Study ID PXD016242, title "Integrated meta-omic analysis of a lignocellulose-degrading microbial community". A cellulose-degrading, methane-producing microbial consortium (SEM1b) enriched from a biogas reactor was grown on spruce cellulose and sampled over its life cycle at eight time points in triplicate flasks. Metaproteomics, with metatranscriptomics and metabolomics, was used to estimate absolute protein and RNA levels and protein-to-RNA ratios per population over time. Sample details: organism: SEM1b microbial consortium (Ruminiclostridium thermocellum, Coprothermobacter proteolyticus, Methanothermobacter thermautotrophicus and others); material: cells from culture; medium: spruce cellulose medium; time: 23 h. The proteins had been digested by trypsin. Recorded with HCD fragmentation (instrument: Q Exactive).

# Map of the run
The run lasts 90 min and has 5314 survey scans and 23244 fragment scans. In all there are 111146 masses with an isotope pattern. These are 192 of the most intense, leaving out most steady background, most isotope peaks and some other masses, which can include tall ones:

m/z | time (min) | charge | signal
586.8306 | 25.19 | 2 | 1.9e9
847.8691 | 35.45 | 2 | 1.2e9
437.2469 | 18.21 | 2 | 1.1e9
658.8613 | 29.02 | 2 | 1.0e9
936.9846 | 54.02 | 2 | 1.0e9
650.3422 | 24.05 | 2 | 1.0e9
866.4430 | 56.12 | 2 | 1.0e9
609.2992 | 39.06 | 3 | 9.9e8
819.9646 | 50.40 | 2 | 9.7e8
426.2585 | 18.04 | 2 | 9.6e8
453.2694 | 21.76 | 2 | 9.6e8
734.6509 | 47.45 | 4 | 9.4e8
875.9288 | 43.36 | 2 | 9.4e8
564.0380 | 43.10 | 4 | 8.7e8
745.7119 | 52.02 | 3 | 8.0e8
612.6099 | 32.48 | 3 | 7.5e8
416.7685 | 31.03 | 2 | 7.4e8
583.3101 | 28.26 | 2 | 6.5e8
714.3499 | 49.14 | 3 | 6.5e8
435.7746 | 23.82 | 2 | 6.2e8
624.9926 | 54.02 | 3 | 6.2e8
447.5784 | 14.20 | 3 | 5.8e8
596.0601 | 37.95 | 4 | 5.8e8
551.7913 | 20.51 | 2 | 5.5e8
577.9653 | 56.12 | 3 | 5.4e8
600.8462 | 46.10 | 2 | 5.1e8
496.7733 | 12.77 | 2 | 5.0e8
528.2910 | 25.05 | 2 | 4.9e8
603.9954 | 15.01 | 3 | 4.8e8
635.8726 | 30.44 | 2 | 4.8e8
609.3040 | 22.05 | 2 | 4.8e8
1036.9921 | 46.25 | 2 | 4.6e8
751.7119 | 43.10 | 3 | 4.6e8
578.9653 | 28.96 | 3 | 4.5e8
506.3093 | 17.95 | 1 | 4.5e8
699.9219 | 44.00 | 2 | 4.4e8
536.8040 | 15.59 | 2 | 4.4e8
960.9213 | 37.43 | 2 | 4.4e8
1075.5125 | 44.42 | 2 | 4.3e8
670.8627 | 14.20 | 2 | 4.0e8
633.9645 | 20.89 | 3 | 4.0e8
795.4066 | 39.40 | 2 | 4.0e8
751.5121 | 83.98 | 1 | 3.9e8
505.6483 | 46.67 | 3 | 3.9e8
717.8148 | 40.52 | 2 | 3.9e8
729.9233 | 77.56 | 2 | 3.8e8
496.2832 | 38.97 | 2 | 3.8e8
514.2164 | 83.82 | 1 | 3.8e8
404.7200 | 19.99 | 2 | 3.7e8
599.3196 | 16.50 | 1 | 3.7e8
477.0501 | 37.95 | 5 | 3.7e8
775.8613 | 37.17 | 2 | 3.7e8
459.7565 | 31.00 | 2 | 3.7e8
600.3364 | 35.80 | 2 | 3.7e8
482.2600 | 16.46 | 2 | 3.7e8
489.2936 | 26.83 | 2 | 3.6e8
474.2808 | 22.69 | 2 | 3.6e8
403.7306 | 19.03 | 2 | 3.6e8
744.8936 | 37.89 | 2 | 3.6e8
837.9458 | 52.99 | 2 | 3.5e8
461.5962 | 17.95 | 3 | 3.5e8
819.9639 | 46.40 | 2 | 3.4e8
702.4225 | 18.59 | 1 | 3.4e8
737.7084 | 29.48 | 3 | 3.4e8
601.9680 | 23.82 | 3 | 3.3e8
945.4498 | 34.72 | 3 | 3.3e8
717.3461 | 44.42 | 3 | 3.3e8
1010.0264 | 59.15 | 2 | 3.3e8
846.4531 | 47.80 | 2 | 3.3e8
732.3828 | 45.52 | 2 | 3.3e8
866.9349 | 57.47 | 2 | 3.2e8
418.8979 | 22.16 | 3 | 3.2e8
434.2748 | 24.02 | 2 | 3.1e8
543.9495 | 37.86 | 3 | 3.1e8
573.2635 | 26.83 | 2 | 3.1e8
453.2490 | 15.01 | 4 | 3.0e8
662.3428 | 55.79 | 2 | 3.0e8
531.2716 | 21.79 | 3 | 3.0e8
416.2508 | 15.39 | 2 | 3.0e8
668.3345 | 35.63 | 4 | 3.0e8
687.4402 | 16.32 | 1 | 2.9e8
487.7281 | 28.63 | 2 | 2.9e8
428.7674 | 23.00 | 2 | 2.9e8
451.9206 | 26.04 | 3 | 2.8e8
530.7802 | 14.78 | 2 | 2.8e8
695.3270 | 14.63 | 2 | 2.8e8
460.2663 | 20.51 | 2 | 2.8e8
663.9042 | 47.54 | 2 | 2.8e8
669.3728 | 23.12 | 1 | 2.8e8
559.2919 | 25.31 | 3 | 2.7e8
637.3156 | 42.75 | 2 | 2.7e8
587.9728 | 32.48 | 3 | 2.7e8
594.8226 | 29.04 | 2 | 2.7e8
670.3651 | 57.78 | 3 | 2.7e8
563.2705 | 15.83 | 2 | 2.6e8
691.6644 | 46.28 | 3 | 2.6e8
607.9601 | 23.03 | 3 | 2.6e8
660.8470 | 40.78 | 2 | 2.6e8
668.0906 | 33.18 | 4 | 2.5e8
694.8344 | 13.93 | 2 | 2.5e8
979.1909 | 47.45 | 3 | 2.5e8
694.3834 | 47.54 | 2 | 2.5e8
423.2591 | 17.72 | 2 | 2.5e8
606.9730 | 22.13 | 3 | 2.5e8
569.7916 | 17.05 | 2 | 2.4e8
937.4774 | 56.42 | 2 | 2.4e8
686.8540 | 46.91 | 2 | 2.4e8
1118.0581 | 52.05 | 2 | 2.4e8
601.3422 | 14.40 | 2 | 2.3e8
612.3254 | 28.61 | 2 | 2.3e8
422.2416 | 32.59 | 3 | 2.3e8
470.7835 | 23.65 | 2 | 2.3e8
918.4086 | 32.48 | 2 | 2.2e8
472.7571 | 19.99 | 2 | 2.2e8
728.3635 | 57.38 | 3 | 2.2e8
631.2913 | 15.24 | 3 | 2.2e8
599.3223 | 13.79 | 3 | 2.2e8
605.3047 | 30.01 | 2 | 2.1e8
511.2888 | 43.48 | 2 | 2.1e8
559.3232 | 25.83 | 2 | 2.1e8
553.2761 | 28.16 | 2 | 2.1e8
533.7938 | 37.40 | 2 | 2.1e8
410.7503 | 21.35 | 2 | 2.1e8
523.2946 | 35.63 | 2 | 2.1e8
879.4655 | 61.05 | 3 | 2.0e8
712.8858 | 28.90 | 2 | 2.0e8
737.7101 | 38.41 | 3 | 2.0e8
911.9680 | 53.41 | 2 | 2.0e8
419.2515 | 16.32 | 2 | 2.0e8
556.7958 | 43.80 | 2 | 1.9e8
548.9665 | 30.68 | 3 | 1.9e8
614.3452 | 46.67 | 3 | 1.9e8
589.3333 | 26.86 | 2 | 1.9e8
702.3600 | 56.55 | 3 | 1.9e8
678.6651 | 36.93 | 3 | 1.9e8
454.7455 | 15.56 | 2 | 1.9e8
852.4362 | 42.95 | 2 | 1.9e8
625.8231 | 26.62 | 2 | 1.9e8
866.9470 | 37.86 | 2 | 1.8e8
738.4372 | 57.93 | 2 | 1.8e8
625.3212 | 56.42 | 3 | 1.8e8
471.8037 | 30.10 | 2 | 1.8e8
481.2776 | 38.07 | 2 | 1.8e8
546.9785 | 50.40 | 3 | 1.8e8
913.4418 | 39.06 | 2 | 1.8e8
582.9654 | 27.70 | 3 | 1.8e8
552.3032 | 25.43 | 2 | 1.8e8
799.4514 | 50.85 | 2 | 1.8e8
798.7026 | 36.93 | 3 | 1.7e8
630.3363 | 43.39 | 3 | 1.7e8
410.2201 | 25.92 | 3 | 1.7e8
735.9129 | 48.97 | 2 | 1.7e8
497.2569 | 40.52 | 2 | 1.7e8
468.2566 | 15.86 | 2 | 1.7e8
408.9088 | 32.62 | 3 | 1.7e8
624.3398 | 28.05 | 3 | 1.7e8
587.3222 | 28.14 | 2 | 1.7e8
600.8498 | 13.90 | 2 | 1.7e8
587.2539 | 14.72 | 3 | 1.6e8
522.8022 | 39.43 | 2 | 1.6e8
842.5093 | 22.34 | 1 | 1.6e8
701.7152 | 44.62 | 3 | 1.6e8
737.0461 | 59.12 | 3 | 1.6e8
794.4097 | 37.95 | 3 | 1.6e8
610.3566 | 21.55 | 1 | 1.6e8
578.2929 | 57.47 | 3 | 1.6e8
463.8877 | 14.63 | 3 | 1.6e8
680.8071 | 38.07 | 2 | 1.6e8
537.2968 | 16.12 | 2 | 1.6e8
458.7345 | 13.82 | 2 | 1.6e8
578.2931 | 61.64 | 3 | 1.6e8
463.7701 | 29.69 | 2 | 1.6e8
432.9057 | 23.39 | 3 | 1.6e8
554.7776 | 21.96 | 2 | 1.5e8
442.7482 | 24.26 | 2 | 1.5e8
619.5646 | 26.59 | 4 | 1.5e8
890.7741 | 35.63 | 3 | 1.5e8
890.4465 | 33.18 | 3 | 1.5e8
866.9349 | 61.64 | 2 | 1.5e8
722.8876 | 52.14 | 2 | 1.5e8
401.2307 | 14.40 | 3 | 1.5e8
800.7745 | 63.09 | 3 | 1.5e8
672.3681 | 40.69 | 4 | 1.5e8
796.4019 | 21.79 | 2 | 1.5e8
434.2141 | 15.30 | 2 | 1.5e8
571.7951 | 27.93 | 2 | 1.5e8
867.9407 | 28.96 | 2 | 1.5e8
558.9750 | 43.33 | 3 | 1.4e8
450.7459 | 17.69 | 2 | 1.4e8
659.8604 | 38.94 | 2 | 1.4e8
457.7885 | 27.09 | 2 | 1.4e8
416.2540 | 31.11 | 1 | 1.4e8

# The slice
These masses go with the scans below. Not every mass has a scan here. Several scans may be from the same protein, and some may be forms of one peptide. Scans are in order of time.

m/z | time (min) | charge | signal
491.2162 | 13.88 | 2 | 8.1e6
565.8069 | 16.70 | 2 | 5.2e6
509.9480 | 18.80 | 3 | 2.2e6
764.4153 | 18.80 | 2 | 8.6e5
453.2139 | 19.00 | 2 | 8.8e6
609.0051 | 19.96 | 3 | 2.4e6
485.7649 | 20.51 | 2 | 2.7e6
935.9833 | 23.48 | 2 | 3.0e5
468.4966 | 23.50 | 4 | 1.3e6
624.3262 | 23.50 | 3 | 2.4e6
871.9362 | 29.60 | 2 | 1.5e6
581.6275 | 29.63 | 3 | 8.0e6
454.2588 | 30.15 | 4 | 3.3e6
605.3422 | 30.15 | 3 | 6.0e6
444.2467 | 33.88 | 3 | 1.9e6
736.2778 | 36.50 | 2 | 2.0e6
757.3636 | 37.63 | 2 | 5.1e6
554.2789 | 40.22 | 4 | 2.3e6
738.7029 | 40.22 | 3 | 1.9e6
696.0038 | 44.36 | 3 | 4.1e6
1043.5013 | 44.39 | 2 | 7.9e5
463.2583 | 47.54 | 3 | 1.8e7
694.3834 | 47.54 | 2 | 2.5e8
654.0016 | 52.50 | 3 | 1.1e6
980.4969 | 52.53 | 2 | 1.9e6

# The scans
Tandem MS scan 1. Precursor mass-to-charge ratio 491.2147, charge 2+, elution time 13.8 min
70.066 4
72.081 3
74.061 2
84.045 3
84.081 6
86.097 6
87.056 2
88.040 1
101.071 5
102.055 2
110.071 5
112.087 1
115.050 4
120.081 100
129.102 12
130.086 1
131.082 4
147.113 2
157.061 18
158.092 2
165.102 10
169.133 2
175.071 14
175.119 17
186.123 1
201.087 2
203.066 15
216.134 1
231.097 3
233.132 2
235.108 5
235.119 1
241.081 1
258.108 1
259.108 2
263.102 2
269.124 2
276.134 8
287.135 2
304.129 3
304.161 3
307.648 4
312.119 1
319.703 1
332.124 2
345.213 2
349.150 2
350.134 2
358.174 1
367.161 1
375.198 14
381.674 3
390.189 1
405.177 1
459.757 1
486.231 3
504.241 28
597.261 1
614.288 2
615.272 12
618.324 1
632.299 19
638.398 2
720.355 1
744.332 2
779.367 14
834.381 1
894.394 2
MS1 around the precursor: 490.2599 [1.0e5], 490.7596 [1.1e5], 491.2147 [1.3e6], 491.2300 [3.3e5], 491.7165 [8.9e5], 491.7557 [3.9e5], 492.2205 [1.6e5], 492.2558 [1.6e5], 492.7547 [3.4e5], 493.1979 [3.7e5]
Interpreted peaks: y1 +R = 175.119, y2 +E = 304.161, y3 +A = 375.198, y4 +E = 504.241, y5 +Q = 632.299, y6 +F = 779.367, y6^2 = 390.189, y7 +D = 894.394, b2 +SD = 203.066, b3 +F = 350.134, y1-NH3 = 158.092, y2-NH3 = 287.135, y3-NH3 = 358.174, y4-H2O = 486.231, y5-H2O = 614.288, y5-NH3 = 615.272, y5-H2O^2 = 307.648, y6-NH3^2 = 381.674, b3-H2O = 332.124, a2 = 175.071, EA internal = 201.087, DF-CO internal = 235.108, QE internal = 258.108, DF internal = 263.102, FQ internal = 276.134, FQE internal = 405.177, Imm-E-H2O = 84.045, Imm-D = 88.040, Imm-Q = 101.071, Imm-E = 102.055, Imm-R-NH3 = 112.087, Imm-F = 120.081
Match: SDFQEAER (90%)
From: Pyrimidine-nucleoside phosphorylase (Cthe_0678, A3DD84, Acetivibrio thermocellus)

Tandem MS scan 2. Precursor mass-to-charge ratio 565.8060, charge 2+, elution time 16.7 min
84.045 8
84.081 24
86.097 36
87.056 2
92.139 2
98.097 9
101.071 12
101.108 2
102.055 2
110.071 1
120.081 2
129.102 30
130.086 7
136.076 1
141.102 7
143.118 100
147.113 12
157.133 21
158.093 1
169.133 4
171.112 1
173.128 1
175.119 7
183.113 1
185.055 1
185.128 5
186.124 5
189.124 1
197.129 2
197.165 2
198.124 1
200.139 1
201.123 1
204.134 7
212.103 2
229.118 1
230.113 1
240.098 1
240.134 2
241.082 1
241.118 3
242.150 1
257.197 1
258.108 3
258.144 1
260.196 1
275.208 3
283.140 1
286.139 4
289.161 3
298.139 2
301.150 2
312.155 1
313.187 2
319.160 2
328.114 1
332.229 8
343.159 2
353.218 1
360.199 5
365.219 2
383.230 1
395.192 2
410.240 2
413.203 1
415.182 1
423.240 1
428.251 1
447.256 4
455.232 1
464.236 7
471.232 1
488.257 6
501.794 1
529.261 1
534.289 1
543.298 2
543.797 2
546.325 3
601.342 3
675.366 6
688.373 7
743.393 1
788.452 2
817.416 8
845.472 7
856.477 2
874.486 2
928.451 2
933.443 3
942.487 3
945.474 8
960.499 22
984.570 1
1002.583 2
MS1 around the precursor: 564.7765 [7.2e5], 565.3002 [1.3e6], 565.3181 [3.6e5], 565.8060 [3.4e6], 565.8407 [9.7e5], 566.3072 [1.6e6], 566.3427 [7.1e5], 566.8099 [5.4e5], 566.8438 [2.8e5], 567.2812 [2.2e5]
Interpreted peaks: y1 +R = 175.119, y2 +N = 289.161, y3 +A = 360.199, y4 +Q = 488.257, y5 +L = 601.342, y6 +S = 688.373, y7 +E = 817.416, y8 +Q = 945.474, b2 +AI = 185.128, b3 +Q = 313.187, b5 +ES = 529.261, y1-NH3 = 158.093, y4-NH3 = 471.232, y8-NH3 = 928.451, y8-H2O^2 = 464.236, a2 = 157.133, Imm-E-H2O = 84.045, Imm-L/I = 86.097, Imm-N = 87.056, Imm-Q = 101.071, Imm-E = 102.055
Match: AIQESLQANR via the M+1 peak (99%)
From: Homoserine dehydrogenase (hom, L7VKY5, Thermoclostridium stercorarium)

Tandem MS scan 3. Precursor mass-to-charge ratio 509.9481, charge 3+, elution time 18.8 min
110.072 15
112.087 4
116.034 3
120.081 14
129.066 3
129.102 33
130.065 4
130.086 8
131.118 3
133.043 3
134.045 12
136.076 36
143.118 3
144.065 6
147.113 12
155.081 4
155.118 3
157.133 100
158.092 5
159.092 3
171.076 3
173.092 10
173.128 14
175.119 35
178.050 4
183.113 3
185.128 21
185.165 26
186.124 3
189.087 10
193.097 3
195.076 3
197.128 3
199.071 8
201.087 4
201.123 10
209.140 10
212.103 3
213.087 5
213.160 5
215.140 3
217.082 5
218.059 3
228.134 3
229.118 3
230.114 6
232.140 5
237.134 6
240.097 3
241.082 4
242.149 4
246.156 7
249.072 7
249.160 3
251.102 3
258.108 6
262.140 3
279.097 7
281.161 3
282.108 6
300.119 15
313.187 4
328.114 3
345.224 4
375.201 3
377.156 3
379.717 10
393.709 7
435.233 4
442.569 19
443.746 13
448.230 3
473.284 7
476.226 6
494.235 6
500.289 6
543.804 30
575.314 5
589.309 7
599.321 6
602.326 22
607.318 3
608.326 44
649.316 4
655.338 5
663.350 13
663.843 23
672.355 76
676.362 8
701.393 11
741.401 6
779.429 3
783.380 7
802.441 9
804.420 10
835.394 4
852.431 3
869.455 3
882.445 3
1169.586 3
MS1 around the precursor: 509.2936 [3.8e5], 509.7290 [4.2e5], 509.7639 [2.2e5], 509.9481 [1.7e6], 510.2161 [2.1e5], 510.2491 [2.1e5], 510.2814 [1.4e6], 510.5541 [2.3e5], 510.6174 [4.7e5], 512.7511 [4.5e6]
Interpreted peaks: y1 +R = 175.119, y6^2 = 379.717, y7^2 +Q = 443.746, y8^2 +L = 500.289, y9^2 +S = 543.804, y10^2 +E = 608.326, y11^2 +Q = 672.355, b2 +AI = 185.128, b3 +Q = 313.187, y1-NH3 = 158.092, y6-NH3 = 741.401, y7-NH3 = 869.455, y7-NH3^2 = 435.233, y10-H2O^2 = 599.321, y11-H2O^2 = 663.350, y11-NH3^2 = 663.843, a2 = 157.133, SL-CO internal = 173.128, SL-H2O internal = 183.113, ES-CO internal = 189.087, ES-H2O internal = 199.071, SL internal = 201.123, ES internal = 217.082, QE-CO internal = 230.114, QE-H2O internal = 240.097, IQ internal = 242.149, QE internal = 258.108, Imm-R-NH3 = 112.087
Match: AIQESLQANRIER (99%)
From: Homoserine dehydrogenase (hom, L7VKY5, Thermoclostridium stercorarium)

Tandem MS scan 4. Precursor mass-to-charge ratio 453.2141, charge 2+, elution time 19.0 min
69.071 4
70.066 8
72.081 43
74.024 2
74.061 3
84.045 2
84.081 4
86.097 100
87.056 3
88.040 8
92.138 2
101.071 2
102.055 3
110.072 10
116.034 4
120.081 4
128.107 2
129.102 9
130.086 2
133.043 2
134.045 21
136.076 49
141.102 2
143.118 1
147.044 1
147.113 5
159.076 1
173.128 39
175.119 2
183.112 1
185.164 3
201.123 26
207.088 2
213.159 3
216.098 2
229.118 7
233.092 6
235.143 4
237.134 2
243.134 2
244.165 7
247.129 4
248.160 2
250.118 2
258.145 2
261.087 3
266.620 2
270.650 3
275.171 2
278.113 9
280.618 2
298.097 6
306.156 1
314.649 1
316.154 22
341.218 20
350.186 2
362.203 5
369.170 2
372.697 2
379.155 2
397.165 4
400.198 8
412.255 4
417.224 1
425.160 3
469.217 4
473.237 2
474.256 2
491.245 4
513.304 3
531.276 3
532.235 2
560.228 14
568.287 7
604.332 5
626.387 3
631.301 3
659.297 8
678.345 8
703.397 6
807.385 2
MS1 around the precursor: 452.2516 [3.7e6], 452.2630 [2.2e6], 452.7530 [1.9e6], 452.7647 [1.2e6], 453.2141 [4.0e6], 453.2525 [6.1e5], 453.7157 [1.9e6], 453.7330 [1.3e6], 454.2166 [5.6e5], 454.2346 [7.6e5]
Interpreted peaks: -
Match: none found

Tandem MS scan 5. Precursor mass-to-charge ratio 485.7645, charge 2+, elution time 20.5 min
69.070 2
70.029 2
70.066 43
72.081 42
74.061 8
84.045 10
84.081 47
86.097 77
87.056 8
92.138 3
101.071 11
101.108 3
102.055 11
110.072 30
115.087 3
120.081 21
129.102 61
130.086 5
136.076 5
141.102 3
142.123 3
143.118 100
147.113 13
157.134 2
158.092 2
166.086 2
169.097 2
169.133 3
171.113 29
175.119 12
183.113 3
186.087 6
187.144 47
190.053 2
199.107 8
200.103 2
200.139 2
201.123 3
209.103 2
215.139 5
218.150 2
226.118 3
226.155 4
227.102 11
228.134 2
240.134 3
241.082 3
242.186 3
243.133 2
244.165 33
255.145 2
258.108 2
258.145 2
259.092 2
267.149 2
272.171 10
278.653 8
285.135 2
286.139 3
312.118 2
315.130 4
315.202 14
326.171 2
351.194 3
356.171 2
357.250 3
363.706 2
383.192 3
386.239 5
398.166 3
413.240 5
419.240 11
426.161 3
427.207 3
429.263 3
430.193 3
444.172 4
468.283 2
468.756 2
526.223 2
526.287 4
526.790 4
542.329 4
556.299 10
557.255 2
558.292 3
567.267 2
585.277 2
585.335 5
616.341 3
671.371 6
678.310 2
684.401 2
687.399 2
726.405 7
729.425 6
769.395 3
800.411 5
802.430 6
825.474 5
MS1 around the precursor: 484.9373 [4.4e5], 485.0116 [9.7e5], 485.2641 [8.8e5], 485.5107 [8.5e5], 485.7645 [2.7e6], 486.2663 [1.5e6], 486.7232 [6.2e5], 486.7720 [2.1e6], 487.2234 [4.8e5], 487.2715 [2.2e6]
Interpreted peaks: -
Match: unassigned

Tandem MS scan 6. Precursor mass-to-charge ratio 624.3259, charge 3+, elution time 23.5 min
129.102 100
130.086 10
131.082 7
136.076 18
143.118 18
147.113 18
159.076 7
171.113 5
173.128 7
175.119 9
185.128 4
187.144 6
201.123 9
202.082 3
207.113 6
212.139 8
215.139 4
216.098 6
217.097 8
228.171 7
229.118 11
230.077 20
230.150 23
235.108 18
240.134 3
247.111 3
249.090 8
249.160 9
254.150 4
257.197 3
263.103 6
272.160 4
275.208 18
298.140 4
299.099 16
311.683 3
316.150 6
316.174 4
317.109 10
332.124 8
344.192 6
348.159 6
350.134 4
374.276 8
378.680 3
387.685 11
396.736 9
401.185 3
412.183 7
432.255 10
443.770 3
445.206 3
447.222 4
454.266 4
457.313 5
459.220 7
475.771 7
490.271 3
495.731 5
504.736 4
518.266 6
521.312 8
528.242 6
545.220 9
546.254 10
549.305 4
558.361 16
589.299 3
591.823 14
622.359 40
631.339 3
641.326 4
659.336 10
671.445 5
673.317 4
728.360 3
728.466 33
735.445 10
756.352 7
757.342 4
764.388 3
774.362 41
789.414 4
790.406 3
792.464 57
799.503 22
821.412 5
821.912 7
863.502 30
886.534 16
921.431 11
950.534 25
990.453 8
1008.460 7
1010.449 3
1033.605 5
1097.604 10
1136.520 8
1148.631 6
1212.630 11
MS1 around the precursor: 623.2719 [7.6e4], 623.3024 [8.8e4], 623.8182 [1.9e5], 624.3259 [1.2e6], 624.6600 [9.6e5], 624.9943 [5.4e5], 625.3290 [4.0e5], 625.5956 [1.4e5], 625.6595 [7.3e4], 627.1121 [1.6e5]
Interpreted peaks: y1 +K = 147.113, y2 +K = 275.208, y3 +V = 374.276, y4 +M[Oxidation] = 521.312, y5 +T = 622.359, y5^2 = 311.683, y6 +I = 735.445, y7 +G = 792.464, y7^2 = 396.736, y8 +A = 863.502, y8^2 = 432.255, y9 +S = 950.534, y9^2 = 475.771, y10 +F = 1097.604, y10^2 = 549.305, y11 +D = 1212.630, y14^2 +DSI = 764.388, y15^2 +N = 821.412, b2 +TK = 230.150, b3 +N = 344.192, b4 +D = 459.220, b5 +S = 546.254, b6 +I = 659.336, b7 +D = 774.362, b7^2 = 387.685, b8 +F = 921.431, b9 +S = 1008.460, b9^2 = 504.736, b11 +AG = 1136.520, y1-H2O = 129.102, y1-NH3 = 130.086, y2-H2O = 257.197, y4-CH4SO = 457.313, y5-CH4SO = 558.361, y6-CH4SO = 671.445, y7-CH4SO = 728.466, y8-CH4SO = 799.503, y9-CH4SO = 886.534, y9-CH4SO^2 = 443.770, y10-CH4SO = 1033.605, y11-CH4SO = 1148.631, y15-CH4SO^2 = 789.414, b2-H2O = 212.139, b5-H2O = 528.242, b6-H2O = 641.326, b7-H2O = 756.352, b7-NH3 = 757.342, b7-H2O^2 = 378.680, b9-H2O = 990.453, b9-H2O^2 = 495.731, a6 = 631.339, SA-CO internal = 131.082, GI-CO internal = 143.118, SA internal = 159.076, GI internal = 171.113, SI-CO internal = 173.128, IT-CO internal = 187.144, SI internal = 201.123, ND-CO internal = 202.082, FS-CO internal = 207.113, IT internal = 215.139, SAG internal = 216.098, FS-H2O internal = 217.097, VK internal = 228.171, ID internal = 229.118, ND internal = 230.077, FS internal = 235.108, M[Oxidation]V internal = 247.111, TM[Oxidation] internal = 249.090, GIT-H2O internal = 254.150, DF internal = 263.103, GIT internal = 272.160, DSI-H2O internal = 298.140, NDS-H2O internal = 299.099, DSI internal = 316.150, NDS internal = 317.109, DFS-H2O internal = 332.124, TM[Oxidation]V internal = 348.159, DFS internal = 350.134, KNDS internal = 445.206, y15^2 iso1 = 821.912
Match: TKNDSIDFSAGITM[Oxidation]VKK (99%)
From: Pyrimidine-nucleoside phosphorylase (Cthe_0678, A3DD84, Acetivibrio thermocellus)

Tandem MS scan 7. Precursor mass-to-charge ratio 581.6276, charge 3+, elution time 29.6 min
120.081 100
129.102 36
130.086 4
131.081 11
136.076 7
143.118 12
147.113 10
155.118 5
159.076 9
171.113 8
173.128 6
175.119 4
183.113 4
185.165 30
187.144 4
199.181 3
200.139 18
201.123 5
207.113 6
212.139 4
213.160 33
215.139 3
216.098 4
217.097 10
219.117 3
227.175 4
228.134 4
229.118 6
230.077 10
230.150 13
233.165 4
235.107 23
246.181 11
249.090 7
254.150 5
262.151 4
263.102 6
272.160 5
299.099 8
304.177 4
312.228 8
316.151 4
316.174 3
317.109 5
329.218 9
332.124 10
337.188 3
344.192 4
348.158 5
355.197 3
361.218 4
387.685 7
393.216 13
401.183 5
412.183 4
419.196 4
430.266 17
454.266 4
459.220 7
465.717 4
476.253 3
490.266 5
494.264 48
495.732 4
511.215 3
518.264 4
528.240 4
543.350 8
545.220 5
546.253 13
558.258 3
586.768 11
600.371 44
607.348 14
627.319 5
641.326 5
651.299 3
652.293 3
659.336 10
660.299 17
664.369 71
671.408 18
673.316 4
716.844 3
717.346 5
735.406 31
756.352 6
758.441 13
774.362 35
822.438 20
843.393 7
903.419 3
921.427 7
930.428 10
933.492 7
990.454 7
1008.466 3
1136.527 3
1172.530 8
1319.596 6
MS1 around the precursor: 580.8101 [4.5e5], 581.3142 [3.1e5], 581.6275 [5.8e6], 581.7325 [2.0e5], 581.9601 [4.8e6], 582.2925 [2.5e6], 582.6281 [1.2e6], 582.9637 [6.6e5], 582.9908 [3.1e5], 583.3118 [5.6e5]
Relative to scan 6, the neutral mass is about 128.09 Da lighter. The peaks in common include scan 6's b5, b6, b7, b7^2, b8, b9, b11 and y1. Moved by the same mass: scan 6's y3 to 246.181 (y2 here), y4 to 393.216 (y3 here), y5 to 494.264 (y4 here), y6 to 607.348 (y5 here), y7 to 664.369 (y6 here).
Interpreted peaks: y1 +K = 147.113, y2 +V = 246.181, y3 +M[Oxidation] = 393.216, y4 +T = 494.264, y5 +I = 607.348, y5^2 = 304.177, y6 +G = 664.369, y7 +A = 735.406, y8 +S = 822.438, b2 +TK = 230.150, b3 +N = 344.192, b4 +D = 459.220, b5 +S = 546.253, b6 +I = 659.336, b7 +D = 774.362, b7^2 = 387.685, b8 +F = 921.427, b9 +S = 1008.466, b11 +AG = 1136.527, y1-H2O = 129.102, y1-NH3 = 130.086, y3-CH4SO = 329.218, y4-CH4SO = 430.266, y4-H2O = 476.253, y5-CH4SO = 543.350, y6-CH4SO = 600.371, y7-CH4SO = 671.408, y8-CH4SO = 758.441, b2-H2O = 212.139, b5-H2O = 528.240, b6-H2O = 641.326, b7-H2O = 756.352, b8-H2O = 903.419, b9-H2O = 990.454, b9-H2O^2 = 495.732, SA-CO internal = 131.081, GI-CO internal = 143.118, SA internal = 159.076, GI internal = 171.113, SI-CO internal = 173.128, SI-H2O internal = 183.113, IT-CO internal = 187.144, SI internal = 201.123, FS-CO internal = 207.113, IT internal = 215.139, SAG internal = 216.098, FS-H2O internal = 217.097, ID internal = 229.118, ND internal = 230.077, FS internal = 235.107, TM[Oxidation] internal = 249.090, GIT-H2O internal = 254.150, DF internal = 263.102, GIT internal = 272.160, NDS-H2O internal = 299.099, DSI internal = 316.151, NDS internal = 317.109, TM[Oxidation]V internal = 348.158, GITM[Oxidation] internal = 419.196, Imm-F = 120.081
Match: TKNDSIDFSAGITM[Oxidation]VK (99%)
From: Pyrimidine-nucleoside phosphorylase (Cthe_0678, A3DD84, Acetivibrio thermocellus)

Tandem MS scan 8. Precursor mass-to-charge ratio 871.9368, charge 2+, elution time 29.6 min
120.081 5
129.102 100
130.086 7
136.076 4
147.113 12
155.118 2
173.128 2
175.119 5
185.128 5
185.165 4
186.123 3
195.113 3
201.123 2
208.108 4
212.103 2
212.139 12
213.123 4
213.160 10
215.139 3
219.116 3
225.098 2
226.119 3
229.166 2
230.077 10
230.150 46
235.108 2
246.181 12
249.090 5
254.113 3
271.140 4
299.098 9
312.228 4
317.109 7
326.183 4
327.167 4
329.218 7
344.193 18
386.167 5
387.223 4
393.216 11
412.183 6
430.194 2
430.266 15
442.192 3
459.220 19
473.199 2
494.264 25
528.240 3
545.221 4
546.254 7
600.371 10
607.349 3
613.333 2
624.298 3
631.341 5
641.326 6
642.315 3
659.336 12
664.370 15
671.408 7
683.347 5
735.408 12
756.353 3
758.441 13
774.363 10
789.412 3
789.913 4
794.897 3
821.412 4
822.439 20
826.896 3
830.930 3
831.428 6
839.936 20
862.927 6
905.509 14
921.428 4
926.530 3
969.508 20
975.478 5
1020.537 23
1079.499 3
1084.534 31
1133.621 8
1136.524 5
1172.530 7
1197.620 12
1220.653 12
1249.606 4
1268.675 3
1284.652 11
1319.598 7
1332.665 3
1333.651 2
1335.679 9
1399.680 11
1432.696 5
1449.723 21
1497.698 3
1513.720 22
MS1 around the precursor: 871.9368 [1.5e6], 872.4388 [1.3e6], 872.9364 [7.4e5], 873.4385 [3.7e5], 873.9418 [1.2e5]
The same neutral mass as scan 7, in a different charge state and at about the same time. Shared peaks include that scan's y1, y2, y3, y4, y5, y6, y7 and y8.
Interpreted peaks: y1 +K = 147.113, y2 +V = 246.181, y3 +M[Oxidation] = 393.216, y4 +T = 494.264, y5 +I = 607.349, y6 +G = 664.370, y7 +A = 735.408, y8 +S = 822.439, y9 +F = 969.508, y10 +D = 1084.534, y11 +I = 1197.620, y12 +S = 1284.652, y13 +D = 1399.680, y14 +N = 1513.720, y15^2 +K = 821.412, b2 +TK = 230.150, b3 +N = 344.193, b4 +D = 459.220, b5 +S = 546.254, b6 +I = 659.336, b7 +D = 774.363, b8 +F = 921.428, b10 +SA = 1079.499, b11 +G = 1136.524, b12 +I = 1249.606, b14 +TM[Oxidation] = 1497.698, y1-H2O = 129.102, y1-NH3 = 130.086, y3-CH4SO = 329.218, y4-CH4SO = 430.266, y6-CH4SO = 600.371, y7-CH4SO = 671.408, y8-CH4SO = 758.441, y9-CH4SO = 905.509, y10-CH4SO = 1020.537, y11-CH4SO = 1133.621, y12-CH4SO = 1220.653, y13-CH4SO = 1335.679, y14-CH4SO = 1449.723, y15-CH4SO^2 = 789.412, b2-H2O = 212.139, b2-NH3 = 213.123, b3-H2O = 326.183, b3-NH3 = 327.167, b4-NH3 = 442.192, b5-H2O = 528.240, b6-H2O = 641.326, b6-NH3 = 642.315, b7-H2O = 756.353, a6 = 631.341, precursor-CH4SO^2 = 839.936, precursor-H2O^2 = 862.927, SI-CO internal = 173.128, SI internal = 201.123, IT internal = 215.139, ND internal = 230.077, FS internal = 235.108, TM[Oxidation] internal = 249.090, NDS-H2O internal = 299.098, NDS internal = 317.109, NDSI internal = 430.194, Imm-F = 120.081, y15-CH4SO^2 iso1 = 789.913
Match: TKNDSIDFSAGITM[Oxidation]VK (99%)
From: Pyrimidine-nucleoside phosphorylase (Cthe_0678, A3DD84, Acetivibrio thermocellus)

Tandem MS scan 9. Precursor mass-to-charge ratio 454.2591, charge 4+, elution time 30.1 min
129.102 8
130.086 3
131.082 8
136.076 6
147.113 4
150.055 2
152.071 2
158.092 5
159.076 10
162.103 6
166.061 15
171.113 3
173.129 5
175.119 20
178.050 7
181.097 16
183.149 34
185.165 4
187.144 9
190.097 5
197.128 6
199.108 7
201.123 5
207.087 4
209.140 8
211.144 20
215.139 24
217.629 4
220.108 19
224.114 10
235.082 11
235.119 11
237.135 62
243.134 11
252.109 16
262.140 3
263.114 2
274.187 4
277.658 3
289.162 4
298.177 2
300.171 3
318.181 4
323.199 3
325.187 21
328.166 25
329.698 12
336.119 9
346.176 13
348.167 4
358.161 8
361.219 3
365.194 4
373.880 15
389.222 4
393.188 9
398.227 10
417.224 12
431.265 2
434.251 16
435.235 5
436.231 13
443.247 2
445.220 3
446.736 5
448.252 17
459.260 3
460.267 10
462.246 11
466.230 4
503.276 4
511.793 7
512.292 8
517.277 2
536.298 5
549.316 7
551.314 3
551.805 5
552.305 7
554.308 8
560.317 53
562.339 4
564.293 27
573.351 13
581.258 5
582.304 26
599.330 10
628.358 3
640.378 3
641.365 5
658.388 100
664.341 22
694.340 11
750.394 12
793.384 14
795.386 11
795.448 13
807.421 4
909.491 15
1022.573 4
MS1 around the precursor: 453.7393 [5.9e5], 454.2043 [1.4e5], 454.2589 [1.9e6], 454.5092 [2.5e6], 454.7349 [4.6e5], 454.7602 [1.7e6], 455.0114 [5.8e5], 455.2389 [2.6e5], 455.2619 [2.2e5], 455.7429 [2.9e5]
Interpreted peaks: y1 +R = 175.119, y2 +V = 274.187, y3 +S = 361.219, y4 +S = 448.252, y6 +PL = 658.388, y6^2 = 329.698, y7 +H = 795.448, y7^2 = 398.227, y8 +N = 909.491, y9 +L = 1022.573, y9^2 = 511.793, y10^2 +P = 560.317, y10^3 = 373.880, b2 +VH = 237.135, b4 +PT = 435.235, b5 +F = 582.304, y1-NH3 = 158.092, y6-H2O = 640.378, y6-NH3 = 641.365, y7-H2O^2 = 389.222, y8-NH3^2 = 446.736, y9-NH3^2 = 503.276, y10-H2O^2 = 551.314, y10-NH3^2 = 551.805, b4-H2O = 417.224, b5-H2O = 564.293, a2 = 209.140, a5 = 554.308, PT-CO internal = 171.113, LS-CO internal = 173.129, PT-H2O internal = 181.097, IP-CO internal = 183.149, PT internal = 199.108, LS internal = 201.123, IP internal = 211.144, NH-CO internal = 224.114, HP internal = 235.119, NH internal = 252.109, PLS internal = 298.177, PLN internal = 325.187, PTF-H2O internal = 328.166, PTF internal = 346.176, LNH internal = 365.194, PTFI internal = 459.260, PLNH internal = 462.246, y9^2 iso1 = 512.292, y10-NH3^2 iso1 = 552.305
Match: VHPTFIPLNHPLSSVR (99%)
From: Homoserine dehydrogenase (hom, L7VKY5, Thermoclostridium stercorarium)

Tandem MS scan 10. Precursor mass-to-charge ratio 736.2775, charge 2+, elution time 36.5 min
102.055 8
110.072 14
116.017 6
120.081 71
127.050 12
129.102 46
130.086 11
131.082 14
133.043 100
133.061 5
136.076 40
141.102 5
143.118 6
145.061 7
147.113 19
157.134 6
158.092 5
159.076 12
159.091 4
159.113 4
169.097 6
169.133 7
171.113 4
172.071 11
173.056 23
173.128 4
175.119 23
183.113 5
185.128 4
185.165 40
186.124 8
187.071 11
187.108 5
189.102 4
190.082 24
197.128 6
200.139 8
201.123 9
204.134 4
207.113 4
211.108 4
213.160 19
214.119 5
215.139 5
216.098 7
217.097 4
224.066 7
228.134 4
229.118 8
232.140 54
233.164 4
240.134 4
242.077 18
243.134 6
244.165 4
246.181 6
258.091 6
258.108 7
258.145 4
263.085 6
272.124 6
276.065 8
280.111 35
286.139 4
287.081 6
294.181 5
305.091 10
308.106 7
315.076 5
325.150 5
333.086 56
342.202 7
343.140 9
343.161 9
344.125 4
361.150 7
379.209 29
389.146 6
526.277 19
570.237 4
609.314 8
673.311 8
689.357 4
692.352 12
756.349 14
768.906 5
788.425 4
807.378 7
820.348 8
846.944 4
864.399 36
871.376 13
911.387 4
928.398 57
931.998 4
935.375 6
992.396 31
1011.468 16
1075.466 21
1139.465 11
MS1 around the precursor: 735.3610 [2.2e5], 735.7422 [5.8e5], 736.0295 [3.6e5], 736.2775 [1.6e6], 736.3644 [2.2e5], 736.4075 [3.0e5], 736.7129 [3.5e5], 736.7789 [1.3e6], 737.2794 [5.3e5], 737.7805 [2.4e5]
Interpreted peaks: y1 +R = 175.119, y2 +G = 232.140, y3 +F = 379.209, y4 +F = 526.277, y5 +M[Oxidation] = 673.311, y6 +M[Oxidation] = 820.348, y7 +D = 935.375, y8 +G = 992.396, y9 +F = 1139.465, y9^2 = 570.237, b2 +GD = 173.056, b3 +C[Carbamidomethyl] = 333.086, y1-NH3 = 158.092, y5-CH4SO = 609.314, y6-CH4SO = 756.349, y7-CH4SO = 871.376, y8-CH4SO = 928.398, y9-CH4SO = 1075.466, b3-H2O = 315.076, a2 = 145.061, a3 = 305.091, Imm-F = 120.081, Imm-C(cam) = 133.043
Match: GDC[Carbamidomethyl]FGDM[Oxidation]M[Oxidation]FFGR (99%)
From: Homoserine dehydrogenase (hom, L7VKY5, Thermoclostridium stercorarium)

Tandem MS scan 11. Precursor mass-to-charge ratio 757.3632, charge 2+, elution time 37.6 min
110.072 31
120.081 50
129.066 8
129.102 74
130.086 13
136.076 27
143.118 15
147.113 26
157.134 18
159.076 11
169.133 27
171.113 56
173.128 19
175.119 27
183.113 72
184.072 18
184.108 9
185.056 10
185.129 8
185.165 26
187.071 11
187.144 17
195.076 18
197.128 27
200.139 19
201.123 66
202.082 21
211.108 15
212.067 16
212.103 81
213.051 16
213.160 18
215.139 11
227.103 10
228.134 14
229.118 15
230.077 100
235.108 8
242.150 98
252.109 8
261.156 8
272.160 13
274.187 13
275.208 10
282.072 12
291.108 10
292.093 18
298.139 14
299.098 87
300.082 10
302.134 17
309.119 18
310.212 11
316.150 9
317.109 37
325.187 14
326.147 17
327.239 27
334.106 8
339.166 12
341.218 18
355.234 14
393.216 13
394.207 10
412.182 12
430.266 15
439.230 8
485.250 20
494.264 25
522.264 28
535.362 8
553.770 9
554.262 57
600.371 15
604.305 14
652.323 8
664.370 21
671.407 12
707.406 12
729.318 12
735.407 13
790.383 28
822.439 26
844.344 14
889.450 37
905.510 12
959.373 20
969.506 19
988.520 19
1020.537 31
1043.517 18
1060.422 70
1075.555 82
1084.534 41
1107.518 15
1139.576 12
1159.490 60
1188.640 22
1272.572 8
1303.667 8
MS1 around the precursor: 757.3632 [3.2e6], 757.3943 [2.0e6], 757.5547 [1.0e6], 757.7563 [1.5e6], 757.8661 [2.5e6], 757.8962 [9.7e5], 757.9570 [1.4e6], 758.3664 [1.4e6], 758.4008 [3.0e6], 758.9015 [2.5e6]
Relative to scan 8, this peptide measures about 229.15 Da lighter. The peaks in common include that scan's y1, y3, y4, y6, y7, y8, y9 and y10. Shifted by that mass: that scan's b4 to 230.077 (b2 here), b5 to 317.109 (b3 here).
Interpreted peaks: y1 +K = 147.113, y3 +M[Oxidation]V = 393.216, y4 +T = 494.264, y6 +GI = 664.370, y7 +A = 735.407, y8 +S = 822.439, y9 +F = 969.506, y10 +D = 1084.534, b2 +ND = 230.077, b3 +S = 317.109, y1-H2O = 129.102, y1-NH3 = 130.086, y4-CH4SO = 430.266, y6-CH4SO = 600.371, y7-CH4SO = 671.407, y9-CH4SO = 905.510, y10-CH4SO = 1020.537, b2-H2O = 212.067, b2-NH3 = 213.051, b3-H2O = 299.098, b3-NH3 = 300.082, b4-H2O = 412.182, a2 = 202.082, AGI internal = 242.150, GIT internal = 272.160, DSI-H2O internal = 298.139, DSI internal = 316.150, Imm-F = 120.081
Match: NDSIDFSAGITM[Oxidation]VK (99%)
From: Pyrimidine-nucleoside phosphorylase (Cthe_0678, A3DD84, Acetivibrio thermocellus)

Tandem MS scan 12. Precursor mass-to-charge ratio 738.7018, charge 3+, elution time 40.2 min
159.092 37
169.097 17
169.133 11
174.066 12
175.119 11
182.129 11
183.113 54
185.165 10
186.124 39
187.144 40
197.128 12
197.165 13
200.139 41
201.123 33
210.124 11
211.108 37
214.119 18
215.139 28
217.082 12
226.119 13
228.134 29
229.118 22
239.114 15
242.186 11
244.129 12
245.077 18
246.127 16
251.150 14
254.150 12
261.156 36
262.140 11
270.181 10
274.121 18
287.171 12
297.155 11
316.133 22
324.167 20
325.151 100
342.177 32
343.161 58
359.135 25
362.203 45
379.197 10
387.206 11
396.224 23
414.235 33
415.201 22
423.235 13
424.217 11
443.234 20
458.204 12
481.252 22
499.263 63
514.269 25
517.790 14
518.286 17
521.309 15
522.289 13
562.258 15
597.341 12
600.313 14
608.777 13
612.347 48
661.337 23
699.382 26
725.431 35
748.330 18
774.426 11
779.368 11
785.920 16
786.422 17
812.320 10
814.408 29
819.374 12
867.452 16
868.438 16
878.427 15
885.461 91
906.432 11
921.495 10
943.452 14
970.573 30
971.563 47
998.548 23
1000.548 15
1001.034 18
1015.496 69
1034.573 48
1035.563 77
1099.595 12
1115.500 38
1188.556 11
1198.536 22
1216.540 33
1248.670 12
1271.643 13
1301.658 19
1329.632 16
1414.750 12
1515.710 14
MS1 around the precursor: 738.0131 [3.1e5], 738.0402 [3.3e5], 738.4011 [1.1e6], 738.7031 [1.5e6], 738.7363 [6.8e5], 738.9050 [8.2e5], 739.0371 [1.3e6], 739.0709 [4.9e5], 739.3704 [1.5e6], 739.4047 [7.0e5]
Interpreted peaks: y2 +NK = 261.156, y3 +T = 362.203, y4 +H = 499.263, y5 +L = 612.347, y6 +I = 725.431, y7 +C[Carbamidomethyl] = 885.461, y7^2 = 443.234, y8 +L = 998.548, y9 +T = 1099.595, y11 +GD = 1271.643, y13 +DE = 1515.710, b2 +KI = 242.186, b4 +GD = 414.235, b5 +W = 600.313, b6 +V = 699.382, b7 +D = 814.408, b8 +E = 943.452, b10 +GD = 1115.500, b11 +T = 1216.540, b11^2 = 608.777, b12 +L = 1329.632, y2-NH3 = 244.129, y4-H2O = 481.252, y7-H2O = 867.452, y7-NH3 = 868.438, b4-H2O = 396.224, b11-H2O = 1198.536, a11 = 1188.556, GDW internal = 359.135, LC[Carbamidomethyl]I internal = 387.206, GDWV internal = 458.204, Imm-W = 159.092
Match: KIGDWVDEGDTLC[Carbamidomethyl]ILHTNK (99%)
From: Pyrimidine-nucleoside phosphorylase (Cthe_0678, A3DD84, Acetivibrio thermocellus)

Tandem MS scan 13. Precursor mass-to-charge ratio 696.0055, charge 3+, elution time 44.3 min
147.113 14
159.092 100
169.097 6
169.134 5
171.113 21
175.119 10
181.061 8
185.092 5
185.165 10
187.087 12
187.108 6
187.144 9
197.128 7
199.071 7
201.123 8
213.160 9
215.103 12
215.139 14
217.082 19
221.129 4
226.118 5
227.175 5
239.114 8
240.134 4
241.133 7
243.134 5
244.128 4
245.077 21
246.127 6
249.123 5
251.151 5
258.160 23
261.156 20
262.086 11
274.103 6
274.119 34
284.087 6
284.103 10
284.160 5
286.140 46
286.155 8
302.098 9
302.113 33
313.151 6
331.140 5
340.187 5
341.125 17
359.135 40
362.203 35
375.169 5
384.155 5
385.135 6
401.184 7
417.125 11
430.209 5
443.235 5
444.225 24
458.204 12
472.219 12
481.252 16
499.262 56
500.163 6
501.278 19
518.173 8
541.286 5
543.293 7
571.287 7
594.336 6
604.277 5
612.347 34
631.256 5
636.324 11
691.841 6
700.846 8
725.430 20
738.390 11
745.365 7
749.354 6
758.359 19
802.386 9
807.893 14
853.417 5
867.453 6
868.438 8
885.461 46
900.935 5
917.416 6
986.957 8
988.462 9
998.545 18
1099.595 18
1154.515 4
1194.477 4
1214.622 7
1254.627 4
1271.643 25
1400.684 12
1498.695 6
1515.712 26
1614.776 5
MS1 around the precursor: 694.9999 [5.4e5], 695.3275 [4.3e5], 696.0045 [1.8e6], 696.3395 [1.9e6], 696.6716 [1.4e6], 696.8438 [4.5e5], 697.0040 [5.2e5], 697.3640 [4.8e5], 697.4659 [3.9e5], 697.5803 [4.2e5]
Compared with scan 12, the neutral mass is about 128.09 Da lighter. Recurring here: scan 12's y5, y6, y7, y7^2, y8, y9, y11 and y13. Shifted by that mass: that scan's b4 to 286.140 (b3 here), b5 to 472.219 (b4 here), b6 to 571.287 (b5 here).
Interpreted peaks: y1 +K = 147.113, y2 +N = 261.156, y3 +T = 362.203, y4 +H = 499.262, y5 +L = 612.347, y6 +I = 725.430, y7 +C[Carbamidomethyl] = 885.461, y7^2 = 443.235, y8 +L = 998.545, y9 +T = 1099.595, y10 +D = 1214.622, y11 +G = 1271.643, y11^2 = 636.324, y12 +E = 1400.684, y12^2 = 700.846, y13 +D = 1515.712, y13^2 = 758.359, y14 +V = 1614.776, y14^2 = 807.893, y15^2 +W = 900.935, y17^2 +GD = 986.957, b2 +IG = 171.113, b3 +D = 286.140, b4 +W = 472.219, b5 +V = 571.287, y2-NH3 = 244.128, y4-H2O = 481.252, y5-H2O = 594.336, y7-H2O = 867.453, y7-NH3 = 868.438, y12-H2O^2 = 691.841, y13-NH3 = 1498.695, y13-H2O^2 = 749.354, a4 = 444.225, a5 = 543.293, VD-CO internal = 187.108, TL-CO internal = 187.144, TL-H2O internal = 197.128, DT-H2O internal = 199.071, VD internal = 215.103, TL internal = 215.139, DT internal = 217.082, IL internal = 227.175, HT internal = 239.114, DE internal = 245.077, LH internal = 251.151, WV-CO internal = 258.160, GDT internal = 274.103, DW-CO internal = 274.119, DEG-H2O internal = 284.087, WV internal = 286.155, DEG internal = 302.098, DW internal = 302.113, GDW internal = 359.135, TLC[Carbamidomethyl] internal = 375.169, DWV internal = 401.184, DEGD internal = 417.125, GDWV internal = 458.204, Imm-W = 159.092
Match: IGDWVDEGDTLC[Carbamidomethyl]ILHTNK (99%)
From: Pyrimidine-nucleoside phosphorylase (Cthe_0678, A3DD84, Acetivibrio thermocellus)

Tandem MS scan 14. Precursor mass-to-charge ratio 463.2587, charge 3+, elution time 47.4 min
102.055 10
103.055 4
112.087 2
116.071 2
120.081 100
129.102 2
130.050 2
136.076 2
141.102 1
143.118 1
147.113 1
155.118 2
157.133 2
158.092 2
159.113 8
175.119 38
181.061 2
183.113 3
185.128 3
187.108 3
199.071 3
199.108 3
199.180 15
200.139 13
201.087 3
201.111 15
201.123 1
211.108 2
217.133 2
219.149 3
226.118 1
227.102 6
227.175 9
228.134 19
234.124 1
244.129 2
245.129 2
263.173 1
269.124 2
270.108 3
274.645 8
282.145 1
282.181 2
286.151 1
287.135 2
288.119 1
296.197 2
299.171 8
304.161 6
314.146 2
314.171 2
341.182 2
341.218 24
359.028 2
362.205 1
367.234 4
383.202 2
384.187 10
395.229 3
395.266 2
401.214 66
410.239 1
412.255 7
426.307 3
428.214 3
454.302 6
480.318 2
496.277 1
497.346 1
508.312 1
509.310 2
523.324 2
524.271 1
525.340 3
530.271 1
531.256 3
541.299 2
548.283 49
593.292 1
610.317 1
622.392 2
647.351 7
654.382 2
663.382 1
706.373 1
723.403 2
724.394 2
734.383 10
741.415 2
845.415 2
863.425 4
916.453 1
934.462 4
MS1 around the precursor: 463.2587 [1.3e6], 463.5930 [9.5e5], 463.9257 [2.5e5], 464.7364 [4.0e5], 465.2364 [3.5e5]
Interpreted peaks: y1 +R = 175.119, y2 +E = 304.161, y3 +P = 401.214, y3^2 = 201.111, y4 +F = 548.283, y4^2 = 274.645, y5 +V = 647.351, y6 +S = 734.383, y7 +E = 863.425, y8 +A = 934.462, b2 +IL = 227.175, b3 +N = 341.218, b4 +L = 454.302, b5 +A = 525.340, b6 +E = 654.382, b7 +S = 741.415, y1-NH3 = 158.092, y2-H2O = 286.151, y2-NH3 = 287.135, y3-H2O = 383.202, y3-NH3 = 384.187, y4-H2O = 530.271, y4-NH3 = 531.256, y7-H2O = 845.415, y8-H2O = 916.453, b5-NH3 = 508.312, b7-H2O = 723.403, b7-NH3 = 724.394, a2 = 199.180, a4 = 426.307, a5 = 497.346, LA-CO internal = 157.133, SV-CO internal = 159.113, LA internal = 185.128, SV internal = 187.108, PE-CO internal = 199.108, LN-CO internal = 200.139, AE internal = 201.087, FP-CO internal = 217.133, PE internal = 227.102, LN internal = 228.134, FP internal = 245.129, AES-H2O internal = 270.108, AES internal = 288.119, NLA internal = 299.171, LAE internal = 314.171, LNLA internal = 412.255, NLAE internal = 428.214, Imm-E = 102.055, Imm-R-NH3 = 112.087, Imm-F = 120.081
Match: ILNLAESVFPER (75%)

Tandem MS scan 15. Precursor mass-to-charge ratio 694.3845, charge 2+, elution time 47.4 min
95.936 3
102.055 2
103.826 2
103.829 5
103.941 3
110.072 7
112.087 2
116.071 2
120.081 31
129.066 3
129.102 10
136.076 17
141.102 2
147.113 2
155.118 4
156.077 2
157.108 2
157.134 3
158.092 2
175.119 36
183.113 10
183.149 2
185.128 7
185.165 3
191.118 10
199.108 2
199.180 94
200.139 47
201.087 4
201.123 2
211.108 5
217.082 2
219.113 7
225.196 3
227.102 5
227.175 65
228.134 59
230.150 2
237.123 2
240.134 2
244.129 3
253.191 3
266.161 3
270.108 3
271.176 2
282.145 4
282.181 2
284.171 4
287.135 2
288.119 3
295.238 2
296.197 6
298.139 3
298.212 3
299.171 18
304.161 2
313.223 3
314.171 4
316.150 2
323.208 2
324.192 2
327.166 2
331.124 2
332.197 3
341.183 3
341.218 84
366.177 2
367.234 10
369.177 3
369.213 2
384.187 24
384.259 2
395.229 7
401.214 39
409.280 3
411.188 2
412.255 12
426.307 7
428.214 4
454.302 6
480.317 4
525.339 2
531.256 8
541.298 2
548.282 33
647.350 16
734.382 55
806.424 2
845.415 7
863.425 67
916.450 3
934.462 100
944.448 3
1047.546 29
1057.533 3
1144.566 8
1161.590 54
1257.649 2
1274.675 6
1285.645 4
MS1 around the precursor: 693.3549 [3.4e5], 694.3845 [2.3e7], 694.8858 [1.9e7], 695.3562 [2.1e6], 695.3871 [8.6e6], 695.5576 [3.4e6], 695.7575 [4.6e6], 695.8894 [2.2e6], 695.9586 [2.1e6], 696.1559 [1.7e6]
Interpreted peaks: y1 +R = 175.119, y2 +E = 304.161, y3 +P = 401.214, y4 +F = 548.282, y5 +V = 647.350, y6 +S = 734.382, y7 +E = 863.425, y8 +A = 934.462, y9 +L = 1047.546, y10 +N = 1161.590, y11 +L = 1274.675, b2 +IL = 227.175, b3 +N = 341.218, b4 +L = 454.302, b5 +A = 525.339, y1-H2O = 157.108, y1-NH3 = 158.092, y2-NH3 = 287.135, y3-NH3 = 384.187, y4-NH3 = 531.256, y7-H2O = 845.415, y8-H2O = 916.450, y10-NH3 = 1144.566, y11-NH3 = 1257.649, b3-H2O = 323.208, b3-NH3 = 324.192, a2 = 199.180, a3 = 313.223, a4 = 426.307, LA-CO internal = 157.134, LA internal = 185.128, PE-CO internal = 199.108, LN-CO internal = 200.139, AE internal = 201.087, ES internal = 217.082, PE internal = 227.102, LN internal = 228.134, AES-H2O internal = 270.108, AES internal = 288.119, ESV-H2O internal = 298.139, NLA internal = 299.171, LAE internal = 314.171, ESV internal = 316.150, LNLA internal = 412.255, NLAE internal = 428.214, Imm-E = 102.055, Imm-R-NH3 = 112.087, Imm-F = 120.081
Match: ILNLAESVFPER (75%)

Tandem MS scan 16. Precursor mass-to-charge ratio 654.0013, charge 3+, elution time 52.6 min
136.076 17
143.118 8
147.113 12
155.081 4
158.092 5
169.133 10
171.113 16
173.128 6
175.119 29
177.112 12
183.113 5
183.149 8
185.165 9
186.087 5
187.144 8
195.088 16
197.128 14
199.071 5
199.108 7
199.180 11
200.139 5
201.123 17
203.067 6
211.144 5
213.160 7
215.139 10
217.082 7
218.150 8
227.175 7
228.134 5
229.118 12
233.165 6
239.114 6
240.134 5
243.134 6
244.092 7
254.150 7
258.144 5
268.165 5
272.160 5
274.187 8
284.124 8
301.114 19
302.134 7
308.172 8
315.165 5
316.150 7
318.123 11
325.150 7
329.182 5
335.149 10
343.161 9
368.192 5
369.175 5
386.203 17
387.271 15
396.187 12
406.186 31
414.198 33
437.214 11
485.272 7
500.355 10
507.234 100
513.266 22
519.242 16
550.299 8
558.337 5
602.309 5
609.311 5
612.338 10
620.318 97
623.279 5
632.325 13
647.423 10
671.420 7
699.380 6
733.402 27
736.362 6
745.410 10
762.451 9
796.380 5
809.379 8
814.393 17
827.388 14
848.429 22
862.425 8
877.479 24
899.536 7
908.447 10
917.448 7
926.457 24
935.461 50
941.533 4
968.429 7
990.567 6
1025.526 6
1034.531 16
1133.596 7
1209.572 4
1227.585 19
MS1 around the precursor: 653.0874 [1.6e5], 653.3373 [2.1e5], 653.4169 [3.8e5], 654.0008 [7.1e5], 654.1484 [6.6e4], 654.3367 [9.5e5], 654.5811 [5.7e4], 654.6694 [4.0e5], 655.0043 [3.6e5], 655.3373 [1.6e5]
Interpreted peaks: y1 +R = 175.119, y3 +CG = 335.149, y4 +A = 406.186, y5 +T = 507.234, y6 +L = 620.318, y7 +I = 733.402, y8 +D = 848.429, y9 +S = 935.461, y10 +V = 1034.531, y11 +V = 1133.596, b3 +GAG = 186.087, b4 +D = 301.114, b5 +L = 414.198, b10 = 827.388, b11 +V = 926.457, b12 +V = 1025.526, b14 +SD = 1227.585, y3-NH3 = 318.123, y6-H2O = 602.309, y9-H2O = 917.448, b5-H2O = 396.187, b10-H2O = 809.379, b11-H2O = 908.447, b14-H2O = 1209.572, a3 = 158.092, a5 = 386.203, AV-CO internal = 143.118, AV internal = 171.113, LP-CO internal = 183.149, LT-CO internal = 187.144, LT-H2O internal = 197.128, PT internal = 199.108, IL-CO internal = 199.180, DL-CO internal = 201.123, SD internal = 203.067, LP internal = 211.144, LT internal = 215.139, IL internal = 227.175, DL internal = 229.118, SAV-H2O internal = 240.134, AGD internal = 244.092, SAV internal = 258.144, VSD-H2O internal = 284.124, VSD internal = 302.134, GSAV internal = 315.165, SDI internal = 316.150, PTGS internal = 343.161, PTGSAV internal = 513.266
Match: GAGDLPTGSAVVSDILTACGR (99%)
From: Homoserine dehydrogenase (hom, L7VKY5, Thermoclostridium stercorarium)

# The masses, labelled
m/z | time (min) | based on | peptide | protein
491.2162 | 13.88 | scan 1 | SDFQEAER | Pyrimidine-nucleoside phosphorylase (A3DD84)
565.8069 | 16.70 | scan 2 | AIQESLQANR via the M+1 peak | hom
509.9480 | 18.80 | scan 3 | AIQESLQANRIER | hom
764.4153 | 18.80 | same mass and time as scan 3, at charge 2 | AIQESLQANRIER | hom
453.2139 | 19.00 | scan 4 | unknown | -
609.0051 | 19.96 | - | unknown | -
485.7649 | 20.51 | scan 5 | unknown | -
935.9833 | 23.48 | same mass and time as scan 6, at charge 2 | TKNDSIDFSAGITM[Oxidation]VKK | Pyrimidine-nucleoside phosphorylase (A3DD84)
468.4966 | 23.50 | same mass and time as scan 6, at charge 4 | TKNDSIDFSAGITM[Oxidation]VKK | Pyrimidine-nucleoside phosphorylase (A3DD84)
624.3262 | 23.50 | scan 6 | TKNDSIDFSAGITM[Oxidation]VKK | Pyrimidine-nucleoside phosphorylase (A3DD84)
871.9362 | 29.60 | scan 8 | TKNDSIDFSAGITM[Oxidation]VK | Pyrimidine-nucleoside phosphorylase (A3DD84)
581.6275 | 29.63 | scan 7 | TKNDSIDFSAGITM[Oxidation]VK | Pyrimidine-nucleoside phosphorylase (A3DD84)
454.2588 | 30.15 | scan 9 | VHPTFIPLNHPLSSVR | hom
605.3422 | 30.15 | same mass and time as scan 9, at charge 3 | VHPTFIPLNHPLSSVR | hom
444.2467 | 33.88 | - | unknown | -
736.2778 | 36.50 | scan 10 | GDC[Carbamidomethyl]FGDM[Oxidation]M[Oxidation]FFGR | hom
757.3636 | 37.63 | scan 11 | NDSIDFSAGITM[Oxidation]VK | Pyrimidine-nucleoside phosphorylase (A3DD84)
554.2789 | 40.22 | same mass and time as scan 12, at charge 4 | KIGDWVDEGDTLC[Carbamidomethyl]ILHTNK | Pyrimidine-nucleoside phosphorylase (A3DD84)
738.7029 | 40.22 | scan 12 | KIGDWVDEGDTLC[Carbamidomethyl]ILHTNK | Pyrimidine-nucleoside phosphorylase (A3DD84)
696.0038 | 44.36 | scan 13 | IGDWVDEGDTLC[Carbamidomethyl]ILHTNK | Pyrimidine-nucleoside phosphorylase (A3DD84)
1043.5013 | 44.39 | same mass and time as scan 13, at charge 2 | IGDWVDEGDTLC[Carbamidomethyl]ILHTNK | Pyrimidine-nucleoside phosphorylase (A3DD84)
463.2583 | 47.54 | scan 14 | ILNLAESVFPER (uncertain) | -
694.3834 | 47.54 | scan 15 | ILNLAESVFPER (uncertain) | -
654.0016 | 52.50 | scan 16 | GAGDLPTGSAVVSDILTACGR | hom
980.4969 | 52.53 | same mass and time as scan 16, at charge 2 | GAGDLPTGSAVVSDILTACGR | hom

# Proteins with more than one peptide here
- Scans 1, 6, 7, 8, 11, 12 and 13: 6 peptides of Pyrimidine-nucleoside phosphorylase (Cthe_0678, A3DD84, Acetivibrio thermocellus). These scans cover residues 367-409 of its 433 residues.
- Scans 2, 3, 9, 10 and 16: 5 peptides of Homoserine dehydrogenase (hom, L7VKY5, Thermoclostridium stercorarium). These scans cover residues 141-153, 263-278 and 288-320 of its 423 residues.